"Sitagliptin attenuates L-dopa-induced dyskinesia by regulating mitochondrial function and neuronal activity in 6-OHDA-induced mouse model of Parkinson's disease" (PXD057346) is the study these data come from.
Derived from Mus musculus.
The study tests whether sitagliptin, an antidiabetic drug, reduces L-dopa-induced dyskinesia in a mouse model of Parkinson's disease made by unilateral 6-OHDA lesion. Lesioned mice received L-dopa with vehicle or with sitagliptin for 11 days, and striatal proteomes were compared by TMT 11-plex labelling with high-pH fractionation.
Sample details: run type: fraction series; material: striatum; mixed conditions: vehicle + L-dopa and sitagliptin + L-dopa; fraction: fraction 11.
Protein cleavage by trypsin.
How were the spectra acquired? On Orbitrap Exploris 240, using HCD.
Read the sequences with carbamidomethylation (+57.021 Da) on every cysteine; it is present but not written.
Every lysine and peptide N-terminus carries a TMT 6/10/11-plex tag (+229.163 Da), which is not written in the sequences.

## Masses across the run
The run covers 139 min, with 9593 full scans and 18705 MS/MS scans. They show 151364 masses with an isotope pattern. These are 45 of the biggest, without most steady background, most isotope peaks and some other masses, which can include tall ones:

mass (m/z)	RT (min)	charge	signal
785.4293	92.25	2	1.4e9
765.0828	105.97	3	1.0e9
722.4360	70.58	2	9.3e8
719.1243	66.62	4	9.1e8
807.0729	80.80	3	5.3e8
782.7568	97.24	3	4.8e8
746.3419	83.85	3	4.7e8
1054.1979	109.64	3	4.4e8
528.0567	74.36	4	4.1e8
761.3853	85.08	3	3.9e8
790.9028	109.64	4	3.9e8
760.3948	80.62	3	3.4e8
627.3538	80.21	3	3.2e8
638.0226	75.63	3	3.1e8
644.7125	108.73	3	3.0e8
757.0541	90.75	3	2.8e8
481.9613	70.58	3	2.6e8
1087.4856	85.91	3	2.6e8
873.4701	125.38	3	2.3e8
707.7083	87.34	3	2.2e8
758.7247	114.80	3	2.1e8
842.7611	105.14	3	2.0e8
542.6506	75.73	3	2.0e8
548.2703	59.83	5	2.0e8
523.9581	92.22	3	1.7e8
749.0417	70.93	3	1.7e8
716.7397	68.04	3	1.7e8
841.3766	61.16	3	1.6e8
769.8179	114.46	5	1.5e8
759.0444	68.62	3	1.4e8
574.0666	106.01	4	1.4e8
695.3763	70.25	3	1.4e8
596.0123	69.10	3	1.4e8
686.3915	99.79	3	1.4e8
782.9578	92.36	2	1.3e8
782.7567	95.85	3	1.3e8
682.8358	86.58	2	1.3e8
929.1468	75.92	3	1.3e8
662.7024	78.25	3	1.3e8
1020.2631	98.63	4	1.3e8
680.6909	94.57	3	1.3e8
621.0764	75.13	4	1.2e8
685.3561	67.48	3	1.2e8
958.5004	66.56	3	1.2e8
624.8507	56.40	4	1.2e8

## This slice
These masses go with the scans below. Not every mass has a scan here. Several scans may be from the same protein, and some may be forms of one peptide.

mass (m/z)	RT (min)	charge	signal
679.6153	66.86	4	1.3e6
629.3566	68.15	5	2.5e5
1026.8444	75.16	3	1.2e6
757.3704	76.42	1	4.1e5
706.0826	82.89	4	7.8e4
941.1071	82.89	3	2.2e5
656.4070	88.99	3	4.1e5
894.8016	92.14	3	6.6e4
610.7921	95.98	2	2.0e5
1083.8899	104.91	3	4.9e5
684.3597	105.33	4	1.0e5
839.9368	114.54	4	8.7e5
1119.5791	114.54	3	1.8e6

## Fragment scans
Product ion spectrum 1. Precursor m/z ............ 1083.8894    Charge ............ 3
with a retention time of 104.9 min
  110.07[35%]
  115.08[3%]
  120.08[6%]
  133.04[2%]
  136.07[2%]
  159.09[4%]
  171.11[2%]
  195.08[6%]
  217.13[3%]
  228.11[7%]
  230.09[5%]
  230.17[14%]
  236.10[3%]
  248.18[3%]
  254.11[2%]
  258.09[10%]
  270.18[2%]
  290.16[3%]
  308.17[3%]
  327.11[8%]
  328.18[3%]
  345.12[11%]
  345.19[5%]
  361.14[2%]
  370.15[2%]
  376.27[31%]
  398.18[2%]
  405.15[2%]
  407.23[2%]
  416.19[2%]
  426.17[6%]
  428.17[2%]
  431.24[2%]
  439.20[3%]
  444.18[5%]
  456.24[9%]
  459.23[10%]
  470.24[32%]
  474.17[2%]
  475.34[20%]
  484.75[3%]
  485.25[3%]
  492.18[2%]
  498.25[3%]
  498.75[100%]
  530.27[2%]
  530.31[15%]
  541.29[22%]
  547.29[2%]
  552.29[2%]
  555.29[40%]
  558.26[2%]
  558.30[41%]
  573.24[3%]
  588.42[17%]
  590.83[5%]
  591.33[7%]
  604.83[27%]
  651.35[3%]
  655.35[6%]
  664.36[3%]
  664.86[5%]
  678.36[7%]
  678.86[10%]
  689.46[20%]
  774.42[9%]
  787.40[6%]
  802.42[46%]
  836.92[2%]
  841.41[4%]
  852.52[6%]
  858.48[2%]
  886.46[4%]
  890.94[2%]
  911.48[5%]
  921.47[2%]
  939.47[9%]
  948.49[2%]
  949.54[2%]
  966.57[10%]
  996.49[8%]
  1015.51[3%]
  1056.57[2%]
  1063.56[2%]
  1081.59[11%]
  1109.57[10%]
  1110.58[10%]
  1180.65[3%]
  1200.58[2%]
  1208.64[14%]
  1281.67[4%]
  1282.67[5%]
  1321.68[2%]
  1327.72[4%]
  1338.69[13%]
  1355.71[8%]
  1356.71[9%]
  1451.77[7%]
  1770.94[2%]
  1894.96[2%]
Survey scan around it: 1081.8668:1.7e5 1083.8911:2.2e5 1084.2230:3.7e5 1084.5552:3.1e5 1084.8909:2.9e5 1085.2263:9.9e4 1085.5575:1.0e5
Peaks accounted for:
m/z 376.27: y1 +K
m/z 475.34: y2 +V
m/z 588.42: y3 +L
m/z 689.46: y4 +T
m/z 852.52: y5 +Y
m/z 966.57: y6 +N
m/z 1081.59: y7 +D
m/z 541.29: y7 2+
m/z 1281.67: y9 +AE
m/z 1338.69: y10 +G
m/z 1451.77: y11 +L
m/z 1894.96: y15
m/z 345.19: b1 +D
m/z 459.23: b2 +N
m/z 558.30: b3 +V
m/z 655.35: b4 +P
m/z 802.42: b5 +F
m/z 939.47: b6 +H
m/z 470.24: b6 2+
m/z 996.49: b7 +G
m/z 498.75: b7 2+
m/z 1109.57: b8 +L
m/z 555.29: b8 2+
m/z 1208.64: b9 +V
m/z 604.83: b9 2+
m/z 1355.71: b10 +F
m/z 678.36: b10 2+
m/z 949.54: y6-NH3
m/z 921.47: b6-H2O
m/z 841.41: b13-H2O 2+
m/z 890.94: b14-H2O 2+
m/z 431.24: a2
m/z 530.31: a3
m/z 774.42: a5
m/z 911.48: a6
m/z 1180.65: a9
m/z 1327.72: a10
m/z 171.11: int(GL)
m/z 195.08: int(HG)
m/z 230.09: int(PC-CO)
m/z 258.09: int(PC)
m/z 270.18: int(GLV)
m/z 308.17: int(HGL)
m/z 327.11: int(PCS-H2O)
m/z 345.12: int(PCS)
m/z 405.15: int(FPC)
m/z 407.23: int(HGLV)
m/z 439.20: int(PFHG)
m/z 444.18: int(PCSV)
m/z 492.18: int(FPCS)
m/z 552.29: int(PFHGL)
m/z 651.35: int(PFHGLV)
m/z 110.07: immonium H
m/z 120.08: immonium F
m/z 133.04: immonium C(cam)
m/z 136.07: immonium Y
m/z 230.17: tag ion
m/z 678.86: b10 2+ 13C
m/z 1110.58: b8 13C
m/z 1282.67: y9 13C
m/z 1356.71: b10 13C
Proposed sequence: DNVPFHGLVFPCSVLGAEDNYTLVK
Posterior probability: 0.99

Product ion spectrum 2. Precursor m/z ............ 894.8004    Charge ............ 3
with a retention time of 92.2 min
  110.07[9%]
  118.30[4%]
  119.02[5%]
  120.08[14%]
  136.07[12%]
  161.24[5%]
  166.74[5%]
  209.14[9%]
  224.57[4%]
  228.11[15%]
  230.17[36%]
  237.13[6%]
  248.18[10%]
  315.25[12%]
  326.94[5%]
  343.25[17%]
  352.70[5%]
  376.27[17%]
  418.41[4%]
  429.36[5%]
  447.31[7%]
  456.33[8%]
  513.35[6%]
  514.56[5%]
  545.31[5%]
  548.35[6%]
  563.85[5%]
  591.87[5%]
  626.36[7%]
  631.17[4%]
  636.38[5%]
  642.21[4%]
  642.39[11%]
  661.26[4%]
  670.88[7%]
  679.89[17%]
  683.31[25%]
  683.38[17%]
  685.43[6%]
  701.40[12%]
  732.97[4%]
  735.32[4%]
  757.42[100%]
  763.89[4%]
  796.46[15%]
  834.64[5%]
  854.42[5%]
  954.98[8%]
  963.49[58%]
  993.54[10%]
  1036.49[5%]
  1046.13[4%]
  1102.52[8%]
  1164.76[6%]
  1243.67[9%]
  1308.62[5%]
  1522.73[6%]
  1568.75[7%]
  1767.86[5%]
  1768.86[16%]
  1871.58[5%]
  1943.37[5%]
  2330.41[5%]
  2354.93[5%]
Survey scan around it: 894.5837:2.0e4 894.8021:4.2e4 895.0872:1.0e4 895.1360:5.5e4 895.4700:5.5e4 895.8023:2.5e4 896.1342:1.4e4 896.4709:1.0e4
Peaks accounted for:
m/z 376.27: y1 +K
m/z 626.36: y3 +SY
m/z 683.38: y4 +G
m/z 796.46: y5 +L
m/z 1243.67: y9
m/z 963.49: y14 2+
m/z 343.25: b1 +I
m/z 456.33: b2 +L
m/z 513.35: b3 +G
m/z 642.39: b4 +E
m/z 757.42: b5 +D
m/z 763.89: b11 2+
m/z 954.98: y14-NH3 2+
m/z 993.54: b7-NH3
m/z 315.25: a1
m/z 683.31: int(PRWQD)
m/z 120.08: immonium F
m/z 136.07: immonium Y
m/z 230.17: tag ion
Proposed sequence: ILGEDPRWQDSNFVLGSYK
Posterior probability: 0.99

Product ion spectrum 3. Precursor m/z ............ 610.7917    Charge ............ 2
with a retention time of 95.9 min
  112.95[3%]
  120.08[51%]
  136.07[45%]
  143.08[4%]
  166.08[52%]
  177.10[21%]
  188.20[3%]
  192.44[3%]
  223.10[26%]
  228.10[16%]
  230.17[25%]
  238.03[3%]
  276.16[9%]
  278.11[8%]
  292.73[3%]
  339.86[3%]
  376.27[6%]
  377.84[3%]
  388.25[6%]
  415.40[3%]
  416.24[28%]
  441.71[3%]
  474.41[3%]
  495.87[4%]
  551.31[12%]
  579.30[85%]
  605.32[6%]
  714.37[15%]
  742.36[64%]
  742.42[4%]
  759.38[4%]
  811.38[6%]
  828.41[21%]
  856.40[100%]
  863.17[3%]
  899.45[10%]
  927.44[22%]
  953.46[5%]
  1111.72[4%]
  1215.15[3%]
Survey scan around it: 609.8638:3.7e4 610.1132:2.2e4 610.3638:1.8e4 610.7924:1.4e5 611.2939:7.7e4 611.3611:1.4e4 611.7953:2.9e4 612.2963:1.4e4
Peaks accounted for:
m/z 166.08: y1 +F
m/z 223.10: y2 +G
m/z 416.24: b1 +W
m/z 579.30: b2 +Y
m/z 742.36: b3 +Y
m/z 856.40: b4 +N
m/z 927.44: b5 +A
m/z 388.25: a1
m/z 551.31: a2
m/z 714.37: a3
m/z 828.41: a4
m/z 899.45: a5
m/z 143.08: int(AA)
m/z 278.11: int(YN)
m/z 120.08: immonium F
m/z 136.07: immonium Y
m/z 230.17: tag ion
Proposed sequence: WYYNAAGF
Posterior probability: 0.99

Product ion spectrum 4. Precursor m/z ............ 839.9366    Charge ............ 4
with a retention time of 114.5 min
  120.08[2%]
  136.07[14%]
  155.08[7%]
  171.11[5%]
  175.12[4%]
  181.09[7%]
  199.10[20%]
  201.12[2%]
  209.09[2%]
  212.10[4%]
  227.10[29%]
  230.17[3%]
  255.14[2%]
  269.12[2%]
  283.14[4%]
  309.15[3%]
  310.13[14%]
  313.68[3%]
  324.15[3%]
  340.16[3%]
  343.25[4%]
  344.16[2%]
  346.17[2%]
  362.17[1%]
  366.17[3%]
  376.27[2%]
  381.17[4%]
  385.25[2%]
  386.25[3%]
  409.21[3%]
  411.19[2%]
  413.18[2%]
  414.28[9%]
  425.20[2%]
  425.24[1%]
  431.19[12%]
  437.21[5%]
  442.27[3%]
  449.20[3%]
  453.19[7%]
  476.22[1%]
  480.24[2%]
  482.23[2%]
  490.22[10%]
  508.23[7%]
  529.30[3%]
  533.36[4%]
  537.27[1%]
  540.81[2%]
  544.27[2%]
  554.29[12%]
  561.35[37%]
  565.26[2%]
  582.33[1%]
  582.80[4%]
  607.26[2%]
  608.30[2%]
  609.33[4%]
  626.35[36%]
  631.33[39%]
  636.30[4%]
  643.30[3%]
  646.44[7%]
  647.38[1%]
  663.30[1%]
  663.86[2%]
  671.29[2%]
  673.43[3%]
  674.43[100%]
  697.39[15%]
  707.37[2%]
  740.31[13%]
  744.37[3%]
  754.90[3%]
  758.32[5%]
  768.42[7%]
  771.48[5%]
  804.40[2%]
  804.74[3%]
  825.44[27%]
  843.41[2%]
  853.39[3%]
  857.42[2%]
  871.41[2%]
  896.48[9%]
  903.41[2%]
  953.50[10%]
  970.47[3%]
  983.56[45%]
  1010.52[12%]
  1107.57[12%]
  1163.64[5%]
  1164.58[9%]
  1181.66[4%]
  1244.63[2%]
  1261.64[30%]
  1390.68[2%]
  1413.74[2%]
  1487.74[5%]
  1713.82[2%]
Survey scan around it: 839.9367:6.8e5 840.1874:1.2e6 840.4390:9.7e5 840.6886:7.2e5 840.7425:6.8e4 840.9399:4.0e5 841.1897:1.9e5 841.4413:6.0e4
Peaks accounted for:
m/z 175.12: y1 +R
m/z 385.25: y3 +PL
m/z 442.27: y4 +G
m/z 529.30: y5 +S
m/z 626.35: y6 +P
m/z 313.68: y6 2+
m/z 697.39: y7 +A
m/z 768.42: y8 +A
m/z 825.44: y9 +G
m/z 896.48: y10 +A
m/z 953.50: y11 +G
m/z 1010.52: y12 +G
m/z 1107.57: y13 +P
m/z 554.29: y13 2+
m/z 1164.58: y14 +G
m/z 582.80: y14 2+
m/z 1261.64: y15 +P
m/z 631.33: y15 2+
m/z 1390.68: y16 +E
m/z 1487.74: y17 +P
m/z 744.37: y17 2+
m/z 1713.82: y19 +PE
m/z 857.42: y19 2+
m/z 343.25: b1 +L
m/z 414.28: b2 +A
m/z 561.35: b3 +F
m/z 674.43: b4 +L
m/z 771.48: b5 +P
m/z 983.56: b7 +PD
m/z 1181.66: b9 +PT
m/z 425.24: y4-NH3
m/z 609.33: y6-NH3
m/z 1244.63: y15-NH3
m/z 1163.64: b9-H2O
m/z 1413.74: b11-H2O
m/z 533.36: a3
m/z 646.44: a4
m/z 155.08: int(PG)
m/z 171.11: int(PT-CO)
m/z 181.09: int(PT-H2O)
m/z 199.10: int(PT)
m/z 201.12: int(SL)
m/z 209.09: int(PE-H2O)
m/z 212.10: int(GPG)
m/z 227.10: int(PE)
m/z 269.12: int(GPGG)
m/z 283.14: int(PGGA)
m/z 309.15: int(PGPG)
m/z 310.13: int(PPD)
m/z 324.15: int(PEP)
m/z 340.16: int(PGGAG)
m/z 344.16: int(PTY-H2O)
m/z 362.17: int(PTY)
m/z 366.17: int(PGPGG)
m/z 381.17: int(PEPG)
m/z 411.19: int(PGGAGA)
m/z 437.21: int(PGPGGA)
m/z 449.20: int(PTYS)
m/z 453.19: int(PEPE)
m/z 508.23: int(PPDPT)
m/z 607.26: int(PEPEPG)
m/z 671.29: int(PPDPTY)
m/z 120.08: immonium F
m/z 136.07: immonium Y
m/z 230.17: tag ion
Proposed sequence: LAFLPPDPTYSLVPEPEPGPGGAGAAPSGPLR
Posterior probability: 0.99

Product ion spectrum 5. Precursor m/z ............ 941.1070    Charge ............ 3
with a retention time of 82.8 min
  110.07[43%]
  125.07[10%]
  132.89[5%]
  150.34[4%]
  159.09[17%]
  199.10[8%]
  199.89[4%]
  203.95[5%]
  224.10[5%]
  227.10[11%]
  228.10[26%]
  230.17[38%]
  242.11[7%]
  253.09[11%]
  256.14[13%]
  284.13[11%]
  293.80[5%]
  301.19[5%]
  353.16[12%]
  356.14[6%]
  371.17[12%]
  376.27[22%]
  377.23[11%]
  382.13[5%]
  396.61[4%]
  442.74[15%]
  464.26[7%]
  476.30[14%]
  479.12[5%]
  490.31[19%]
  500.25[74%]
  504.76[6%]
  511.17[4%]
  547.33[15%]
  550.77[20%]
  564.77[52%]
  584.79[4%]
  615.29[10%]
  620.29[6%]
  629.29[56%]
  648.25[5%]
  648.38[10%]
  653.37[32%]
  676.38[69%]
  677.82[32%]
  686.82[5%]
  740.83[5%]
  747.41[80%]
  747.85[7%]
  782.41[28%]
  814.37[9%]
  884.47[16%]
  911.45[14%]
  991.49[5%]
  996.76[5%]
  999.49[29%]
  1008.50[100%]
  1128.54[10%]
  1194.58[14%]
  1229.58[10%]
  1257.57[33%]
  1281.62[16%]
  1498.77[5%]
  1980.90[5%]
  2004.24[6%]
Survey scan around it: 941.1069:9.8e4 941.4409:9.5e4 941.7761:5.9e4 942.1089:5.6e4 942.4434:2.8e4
Peaks accounted for:
m/z 376.27: y1 +K
m/z 490.31: y2 +N
m/z 653.37: y3 +Y
m/z 782.41: y4 +E
m/z 911.45: y5 +E
m/z 1008.50: y6 +P
m/z 504.76: y6 2+
m/z 1194.58: y7 +W
m/z 1281.62: y8 +S
m/z 377.23: b1 +F
m/z 476.30: b2 +V
m/z 547.33: b3 +A
m/z 676.38: b4 +E
m/z 747.41: b5 +A
m/z 884.47: b6 +H
m/z 442.74: b6 2+
m/z 999.49: b7 +D
m/z 500.25: b7 2+
m/z 1128.54: b8 +E
m/z 564.77: b8 2+
m/z 1257.57: b9 +E
m/z 629.29: b9 2+
m/z 677.82: b10 2+ +P
m/z 814.37: b12 2+ +WS
m/z 620.29: b9-H2O 2+
m/z 648.38: a4
m/z 1229.58: a9
m/z 199.10: int(EP-CO)
m/z 227.10: int(EP)
m/z 253.09: int(HD)
m/z 256.14: int(PW-CO)
m/z 284.13: int(PW)
m/z 353.16: int(PWS-H2O)
m/z 356.14: int(EEP)
m/z 371.17: int(PWS)
m/z 382.13: int(HDE)
m/z 511.17: int(HDEE)
m/z 110.07: immonium H
m/z 159.09: immonium W
m/z 230.17: tag ion
Proposed sequence: FVAEAHDEEPWSWPEEYNK
Posterior probability: 0.99

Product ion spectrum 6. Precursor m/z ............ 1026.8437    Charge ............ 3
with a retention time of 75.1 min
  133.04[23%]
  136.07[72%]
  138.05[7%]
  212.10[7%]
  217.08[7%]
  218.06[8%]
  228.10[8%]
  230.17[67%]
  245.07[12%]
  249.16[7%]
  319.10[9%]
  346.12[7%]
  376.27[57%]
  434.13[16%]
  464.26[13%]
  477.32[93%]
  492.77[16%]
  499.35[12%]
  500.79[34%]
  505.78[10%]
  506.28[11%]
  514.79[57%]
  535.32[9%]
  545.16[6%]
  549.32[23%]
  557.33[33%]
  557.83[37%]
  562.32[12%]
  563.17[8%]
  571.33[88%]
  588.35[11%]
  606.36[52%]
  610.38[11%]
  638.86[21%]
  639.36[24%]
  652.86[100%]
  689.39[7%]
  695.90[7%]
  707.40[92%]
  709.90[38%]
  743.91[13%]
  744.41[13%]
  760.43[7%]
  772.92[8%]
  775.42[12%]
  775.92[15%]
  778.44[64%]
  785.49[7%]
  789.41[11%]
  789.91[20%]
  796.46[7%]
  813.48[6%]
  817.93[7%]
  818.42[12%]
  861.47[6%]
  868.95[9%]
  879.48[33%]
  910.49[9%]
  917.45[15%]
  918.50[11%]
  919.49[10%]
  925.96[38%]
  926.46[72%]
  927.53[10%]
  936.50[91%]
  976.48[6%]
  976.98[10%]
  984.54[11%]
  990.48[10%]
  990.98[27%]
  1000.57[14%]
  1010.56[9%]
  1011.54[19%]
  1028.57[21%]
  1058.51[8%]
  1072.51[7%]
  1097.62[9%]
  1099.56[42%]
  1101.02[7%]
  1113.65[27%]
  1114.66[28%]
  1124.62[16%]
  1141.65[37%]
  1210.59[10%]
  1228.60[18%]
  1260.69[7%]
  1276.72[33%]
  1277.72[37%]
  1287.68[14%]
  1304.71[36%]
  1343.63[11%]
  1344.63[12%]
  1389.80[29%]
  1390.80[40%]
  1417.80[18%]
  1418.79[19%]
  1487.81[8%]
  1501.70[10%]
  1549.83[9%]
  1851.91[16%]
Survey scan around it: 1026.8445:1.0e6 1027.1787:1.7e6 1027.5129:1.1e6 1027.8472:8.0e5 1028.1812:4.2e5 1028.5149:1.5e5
Peaks accounted for:
m/z 376.27: y1 +K
m/z 477.32: y2 +T
m/z 606.36: y3 +E
m/z 707.40: y4 +T
m/z 778.44: y5 +A
m/z 879.48: y6 +T
m/z 936.50: y7 +G
m/z 1099.56: y8 +Y
m/z 1228.60: y9 +E
m/z 1343.63: y10 +D
m/z 1501.70: y12 +GT
m/z 499.35: b2 +LR
m/z 813.48: b4 +QW
m/z 927.53: b5 +N
m/z 464.26: b5 2+
m/z 1028.57: b6 +T
m/z 514.79: b6 2+
m/z 1141.65: b7 +L
m/z 571.33: b7 2+
m/z 1304.71: b8 +Y
m/z 652.86: b8 2+
m/z 1417.80: b9 +L
m/z 789.41: b10 2+ +C
m/z 817.93: b11 2+ +G
m/z 925.96: b13 2+ +TD
m/z 990.48: b14 2+ +E
m/z 588.35: y3-H2O
m/z 689.39: y4-H2O
m/z 760.43: y5-H2O
m/z 861.47: y6-H2O
m/z 1210.59: y9-H2O
m/z 610.38: b3-NH3
m/z 796.46: b4-NH3
m/z 910.49: b5-NH3
m/z 1010.56: b6-H2O
m/z 1011.54: b6-NH3
m/z 505.78: b6-H2O 2+
m/z 506.28: b6-NH3 2+
m/z 1124.62: b7-NH3
m/z 562.32: b7-H2O 2+
m/z 1287.68: b8-NH3
m/z 917.45: b13-NH3 2+
m/z 785.49: a4
m/z 1000.57: a6
m/z 1113.65: a7
m/z 1276.72: a8
m/z 1389.80: a9
m/z 217.08: int(TD)
m/z 218.06: int(CG)
m/z 245.07: int(DE)
m/z 319.10: int(CGT)
m/z 346.12: int(TDE)
m/z 434.13: int(CGTD)
m/z 133.04: immonium C(cam)
m/z 136.07: immonium Y
m/z 230.17: tag ion
m/z 789.91: b10 2+ 13C
m/z 818.42: b11 2+ 13C
m/z 926.46: b13 2+ 13C
m/z 1114.66: a7 13C
m/z 1277.72: a8 13C
m/z 1344.63: y10 13C
m/z 1390.80: a9 13C
m/z 1418.79: b9 13C
Proposed sequence: LRQWNTLYLCGTDEYGTATETK
Posterior probability: 0.99

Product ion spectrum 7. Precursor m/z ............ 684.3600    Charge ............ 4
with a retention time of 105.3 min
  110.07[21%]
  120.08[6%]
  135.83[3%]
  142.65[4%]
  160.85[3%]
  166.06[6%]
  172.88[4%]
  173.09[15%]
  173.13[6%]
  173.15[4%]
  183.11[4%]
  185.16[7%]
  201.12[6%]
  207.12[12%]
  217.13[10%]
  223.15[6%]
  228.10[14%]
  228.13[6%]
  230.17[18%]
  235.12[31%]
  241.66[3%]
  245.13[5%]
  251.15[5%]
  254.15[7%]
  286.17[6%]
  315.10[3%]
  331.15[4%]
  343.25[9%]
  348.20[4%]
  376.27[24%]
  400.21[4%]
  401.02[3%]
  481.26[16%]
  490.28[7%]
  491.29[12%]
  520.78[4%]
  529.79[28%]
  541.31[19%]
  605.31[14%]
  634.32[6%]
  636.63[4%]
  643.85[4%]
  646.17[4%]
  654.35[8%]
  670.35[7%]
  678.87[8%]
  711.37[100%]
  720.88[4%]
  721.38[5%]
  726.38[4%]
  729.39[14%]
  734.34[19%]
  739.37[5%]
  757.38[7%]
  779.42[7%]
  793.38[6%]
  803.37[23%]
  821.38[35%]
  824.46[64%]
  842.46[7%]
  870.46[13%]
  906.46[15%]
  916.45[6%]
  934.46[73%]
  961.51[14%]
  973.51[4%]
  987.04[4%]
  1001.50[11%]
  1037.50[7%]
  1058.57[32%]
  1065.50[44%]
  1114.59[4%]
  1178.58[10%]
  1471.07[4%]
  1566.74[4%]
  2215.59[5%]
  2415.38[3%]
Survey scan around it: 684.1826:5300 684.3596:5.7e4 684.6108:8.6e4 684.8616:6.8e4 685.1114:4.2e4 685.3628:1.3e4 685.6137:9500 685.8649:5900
Peaks accounted for:
m/z 376.27: y1 +K
m/z 491.29: y2 +D
m/z 654.35: y3 +Y
m/z 711.37: y4 +G
m/z 824.46: y5 +I
m/z 961.51: y6 +H
m/z 481.26: y6 2+
m/z 1058.57: y7 +P
m/z 529.79: y7 2+
m/z 678.87: y10 2+ +ALN
m/z 729.39: y11 2+ +T
m/z 343.25: b1 +L
m/z 490.28: b2 +M(ox)
m/z 605.31: b3 +N(deam)
m/z 734.34: b4 +E
m/z 821.38: b5 +S
m/z 934.46: b6 +L
m/z 1065.50: b7 +M
m/z 1178.58: b8 +L
m/z 520.78: y7-H2O 2+
m/z 670.35: y10-NH3 2+
m/z 720.88: y11-NH3 2+
m/z 541.31: b3-CH4SO
m/z 757.38: b5-CH4SO
m/z 803.37: b5-H2O
m/z 870.46: b6-CH4SO
m/z 916.45: b6-H2O
m/z 1001.50: b7-CH4SO
m/z 1114.59: b8-CH4SO
m/z 793.38: a5
m/z 906.46: a6
m/z 1037.50: a7
m/z 173.09: int(TA)
m/z 173.13: int(SL-CO)
m/z 183.11: int(SL-H2O)
m/z 201.12: int(SL)
m/z 207.12: int(PH-CO)
m/z 217.13: int(LM-CO)
m/z 223.15: int(HI-CO)
m/z 228.13: int(LN)
m/z 235.12: int(PH)
m/z 245.13: int(LM)
m/z 251.15: int(HI)
m/z 286.17: int(TAL)
m/z 348.20: int(PHI)
m/z 400.21: int(TALN)
m/z 110.07: immonium H
m/z 230.17: tag ion
m/z 721.38: y11-NH3 2+ 13C
Proposed sequence: LM(ox)N(deam)ESLMLVTALNPHIGYDK
Posterior probability: 0.99

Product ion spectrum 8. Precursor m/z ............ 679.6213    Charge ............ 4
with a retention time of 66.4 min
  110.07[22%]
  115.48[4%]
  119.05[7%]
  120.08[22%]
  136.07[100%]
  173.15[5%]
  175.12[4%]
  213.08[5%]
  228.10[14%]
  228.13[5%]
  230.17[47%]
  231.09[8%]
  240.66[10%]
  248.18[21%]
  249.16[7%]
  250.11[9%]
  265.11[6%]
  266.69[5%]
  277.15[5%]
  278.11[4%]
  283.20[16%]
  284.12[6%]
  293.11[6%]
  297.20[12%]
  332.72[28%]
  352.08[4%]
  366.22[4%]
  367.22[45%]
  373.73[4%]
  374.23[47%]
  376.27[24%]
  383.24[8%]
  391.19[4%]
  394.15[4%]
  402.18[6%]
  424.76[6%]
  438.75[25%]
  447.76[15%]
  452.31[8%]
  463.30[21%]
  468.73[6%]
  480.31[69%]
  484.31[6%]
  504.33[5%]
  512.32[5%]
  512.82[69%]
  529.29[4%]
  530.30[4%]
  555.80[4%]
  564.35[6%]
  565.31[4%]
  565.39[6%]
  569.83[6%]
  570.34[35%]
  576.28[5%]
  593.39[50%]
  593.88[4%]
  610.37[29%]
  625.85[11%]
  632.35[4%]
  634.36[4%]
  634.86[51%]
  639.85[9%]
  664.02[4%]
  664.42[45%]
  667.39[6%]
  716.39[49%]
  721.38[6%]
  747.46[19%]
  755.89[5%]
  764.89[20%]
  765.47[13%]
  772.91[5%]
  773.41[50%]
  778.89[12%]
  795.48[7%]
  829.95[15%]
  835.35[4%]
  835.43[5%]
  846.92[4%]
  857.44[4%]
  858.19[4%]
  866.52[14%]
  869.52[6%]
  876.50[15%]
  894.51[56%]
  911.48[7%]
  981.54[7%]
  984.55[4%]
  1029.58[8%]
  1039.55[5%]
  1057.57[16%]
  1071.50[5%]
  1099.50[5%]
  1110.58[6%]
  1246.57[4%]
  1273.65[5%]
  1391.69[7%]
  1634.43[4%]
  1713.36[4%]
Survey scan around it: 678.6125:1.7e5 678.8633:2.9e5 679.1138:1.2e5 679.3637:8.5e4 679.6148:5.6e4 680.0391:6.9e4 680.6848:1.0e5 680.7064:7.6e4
Peaks accounted for:
m/z 376.27: y1 +K
m/z 463.30: y2 +S
m/z 610.37: y3 +F
m/z 484.31: y4 2+ +K
m/z 512.82: y5 2+ +G
m/z 570.34: y6 2+ +D
m/z 634.86: y7 2+ +E
m/z 716.39: y8 2+ +Y
m/z 773.41: y9 2+ +N
m/z 829.95: y10 2+ +L
m/z 911.48: y11 2+ +Y
m/z 367.22: b1 +H
m/z 480.31: b2 +I
m/z 240.66: b2 2+
m/z 593.39: b3 +I
m/z 297.20: b3 2+
m/z 664.42: b4 +A
m/z 332.72: b4 2+
m/z 765.47: b5 +T
m/z 383.24: b5 2+
m/z 894.51: b6 +E
m/z 447.76: b6 2+
m/z 1057.57: b7 +Y
m/z 529.29: b7 2+
m/z 625.85: y7-H2O 2+
m/z 764.89: y9-NH3 2+
m/z 747.46: b5-H2O
m/z 374.23: b5-H2O 2+
m/z 876.50: b6-H2O
m/z 438.75: b6-H2O 2+
m/z 1039.55: b7-H2O
m/z 452.31: a2
m/z 565.39: a3
m/z 866.52: a6
m/z 1029.58: a7
m/z 213.08: int(TE-H2O)
m/z 228.13: int(LN)
m/z 231.09: int(TE)
m/z 249.16: int(YL-CO)
m/z 250.11: int(NY-CO)
m/z 265.11: int(EY-CO)
m/z 277.15: int(YL)
m/z 278.11: int(NY)
m/z 293.11: int(EY)
m/z 391.19: int(YLN)
m/z 394.15: int(TEY)
m/z 530.30: int(DGK)
m/z 110.07: immonium H
m/z 120.08: immonium F
m/z 136.07: immonium Y
m/z 230.17: tag ion
Proposed sequence: HIIATEYLNYEDGKFSK
Posterior probability: 0.99

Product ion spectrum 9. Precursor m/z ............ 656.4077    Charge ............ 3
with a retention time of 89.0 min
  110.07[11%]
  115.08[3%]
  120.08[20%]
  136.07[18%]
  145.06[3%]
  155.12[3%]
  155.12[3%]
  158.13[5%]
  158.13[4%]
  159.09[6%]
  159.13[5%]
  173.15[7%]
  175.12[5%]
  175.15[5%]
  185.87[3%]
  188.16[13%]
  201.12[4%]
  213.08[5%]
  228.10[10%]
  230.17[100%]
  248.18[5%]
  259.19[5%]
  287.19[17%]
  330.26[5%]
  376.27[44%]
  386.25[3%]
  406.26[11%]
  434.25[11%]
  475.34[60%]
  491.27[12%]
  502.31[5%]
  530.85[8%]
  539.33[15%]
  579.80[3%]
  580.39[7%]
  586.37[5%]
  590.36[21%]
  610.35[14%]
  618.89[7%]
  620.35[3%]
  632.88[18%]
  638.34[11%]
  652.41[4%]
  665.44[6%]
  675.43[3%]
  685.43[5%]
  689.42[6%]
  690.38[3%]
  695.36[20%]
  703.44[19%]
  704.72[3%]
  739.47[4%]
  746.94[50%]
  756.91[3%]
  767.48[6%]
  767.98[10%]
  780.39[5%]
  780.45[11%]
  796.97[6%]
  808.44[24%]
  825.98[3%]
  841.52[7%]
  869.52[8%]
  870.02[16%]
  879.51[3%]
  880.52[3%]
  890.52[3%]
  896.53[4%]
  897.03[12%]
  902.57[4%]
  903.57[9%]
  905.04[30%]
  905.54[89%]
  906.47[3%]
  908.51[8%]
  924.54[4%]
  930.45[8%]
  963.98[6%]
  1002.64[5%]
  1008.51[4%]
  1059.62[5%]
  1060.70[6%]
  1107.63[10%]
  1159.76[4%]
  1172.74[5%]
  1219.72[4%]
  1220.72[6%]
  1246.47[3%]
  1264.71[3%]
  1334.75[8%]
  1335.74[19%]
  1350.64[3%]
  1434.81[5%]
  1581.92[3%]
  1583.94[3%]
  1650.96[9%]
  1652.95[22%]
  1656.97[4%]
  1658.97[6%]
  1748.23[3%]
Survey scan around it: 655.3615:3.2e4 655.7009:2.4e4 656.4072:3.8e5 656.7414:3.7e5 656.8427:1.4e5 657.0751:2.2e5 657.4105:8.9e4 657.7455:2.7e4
Peaks accounted for:
m/z 376.27: y1 +K
m/z 475.34: y2 +V
m/z 590.36: y3 +D
m/z 703.44: y4 +L
m/z 1060.70: y5 +K
m/z 530.85: y5 2+
m/z 1159.76: y6 +V
m/z 580.39: y6 2+
m/z 665.44: y8 2+ +GL
m/z 767.48: y10 2+ +GF
m/z 287.19: b1 +G
m/z 434.25: b2 +F
m/z 491.27: b3 +G
m/z 638.34: b4 +F
m/z 695.36: b5 +G
m/z 808.44: b6 +L
m/z 632.88: b8 2+ +VK
m/z 689.42: b9 2+ +L
m/z 746.94: b10 2+ +D
m/z 685.43: y4-H2O
m/z 259.19: a1
m/z 406.26: a2
m/z 610.35: a4
m/z 780.45: a6
m/z 586.37: int(KLD)
m/z 120.08: immonium F
m/z 230.17: tag ion
m/z 767.98: y10 2+ 13C
Proposed sequence: GFGFGLVKLDVK
Posterior probability: 0.99

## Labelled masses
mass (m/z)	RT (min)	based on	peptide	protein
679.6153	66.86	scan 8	HIIATEYLNYEDGKFSK	Mars1
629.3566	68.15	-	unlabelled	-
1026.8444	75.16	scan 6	LRQWNTLYLCGTDEYGTATETK	Mars1
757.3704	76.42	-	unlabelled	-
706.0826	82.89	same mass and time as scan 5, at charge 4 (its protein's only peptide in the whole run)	FVAEAHDEEPWSWPEEYNK	Magee2 (rests on one peptide)
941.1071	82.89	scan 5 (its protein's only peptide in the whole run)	FVAEAHDEEPWSWPEEYNK	Magee2 (rests on one peptide)
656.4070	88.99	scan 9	GFGFGLVKLDVK	Vdac2
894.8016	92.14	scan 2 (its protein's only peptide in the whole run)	ILGEDPRWQDSNFVLGSYK	Unkl (rests on one peptide)
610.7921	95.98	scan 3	WYYNAAGF	Uqcrb
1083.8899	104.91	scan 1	DNVPFHGLVFPCSVLGAEDNYTLVK	Mars1
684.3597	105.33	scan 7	LM(ox)N(deam)ESLMLVTALNPHIGYDK	Fh
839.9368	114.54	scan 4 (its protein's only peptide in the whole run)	LAFLPPDPTYSLVPEPEPGPGGAGAAPSGPLR	Abhd17a (rests on one peptide)
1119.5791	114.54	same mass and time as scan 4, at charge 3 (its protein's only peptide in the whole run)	LAFLPPDPTYSLVPEPEPGPGGAGAAPSGPLR	Abhd17a (rests on one peptide)

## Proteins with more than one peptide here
- Scans 1, 6 and 8: 3 peptides of Methionine--tRNA ligase, cytoplasmic (Mars1, Q68FL6). These scans cover residues 302-323 and 557-598 of its 902 residues.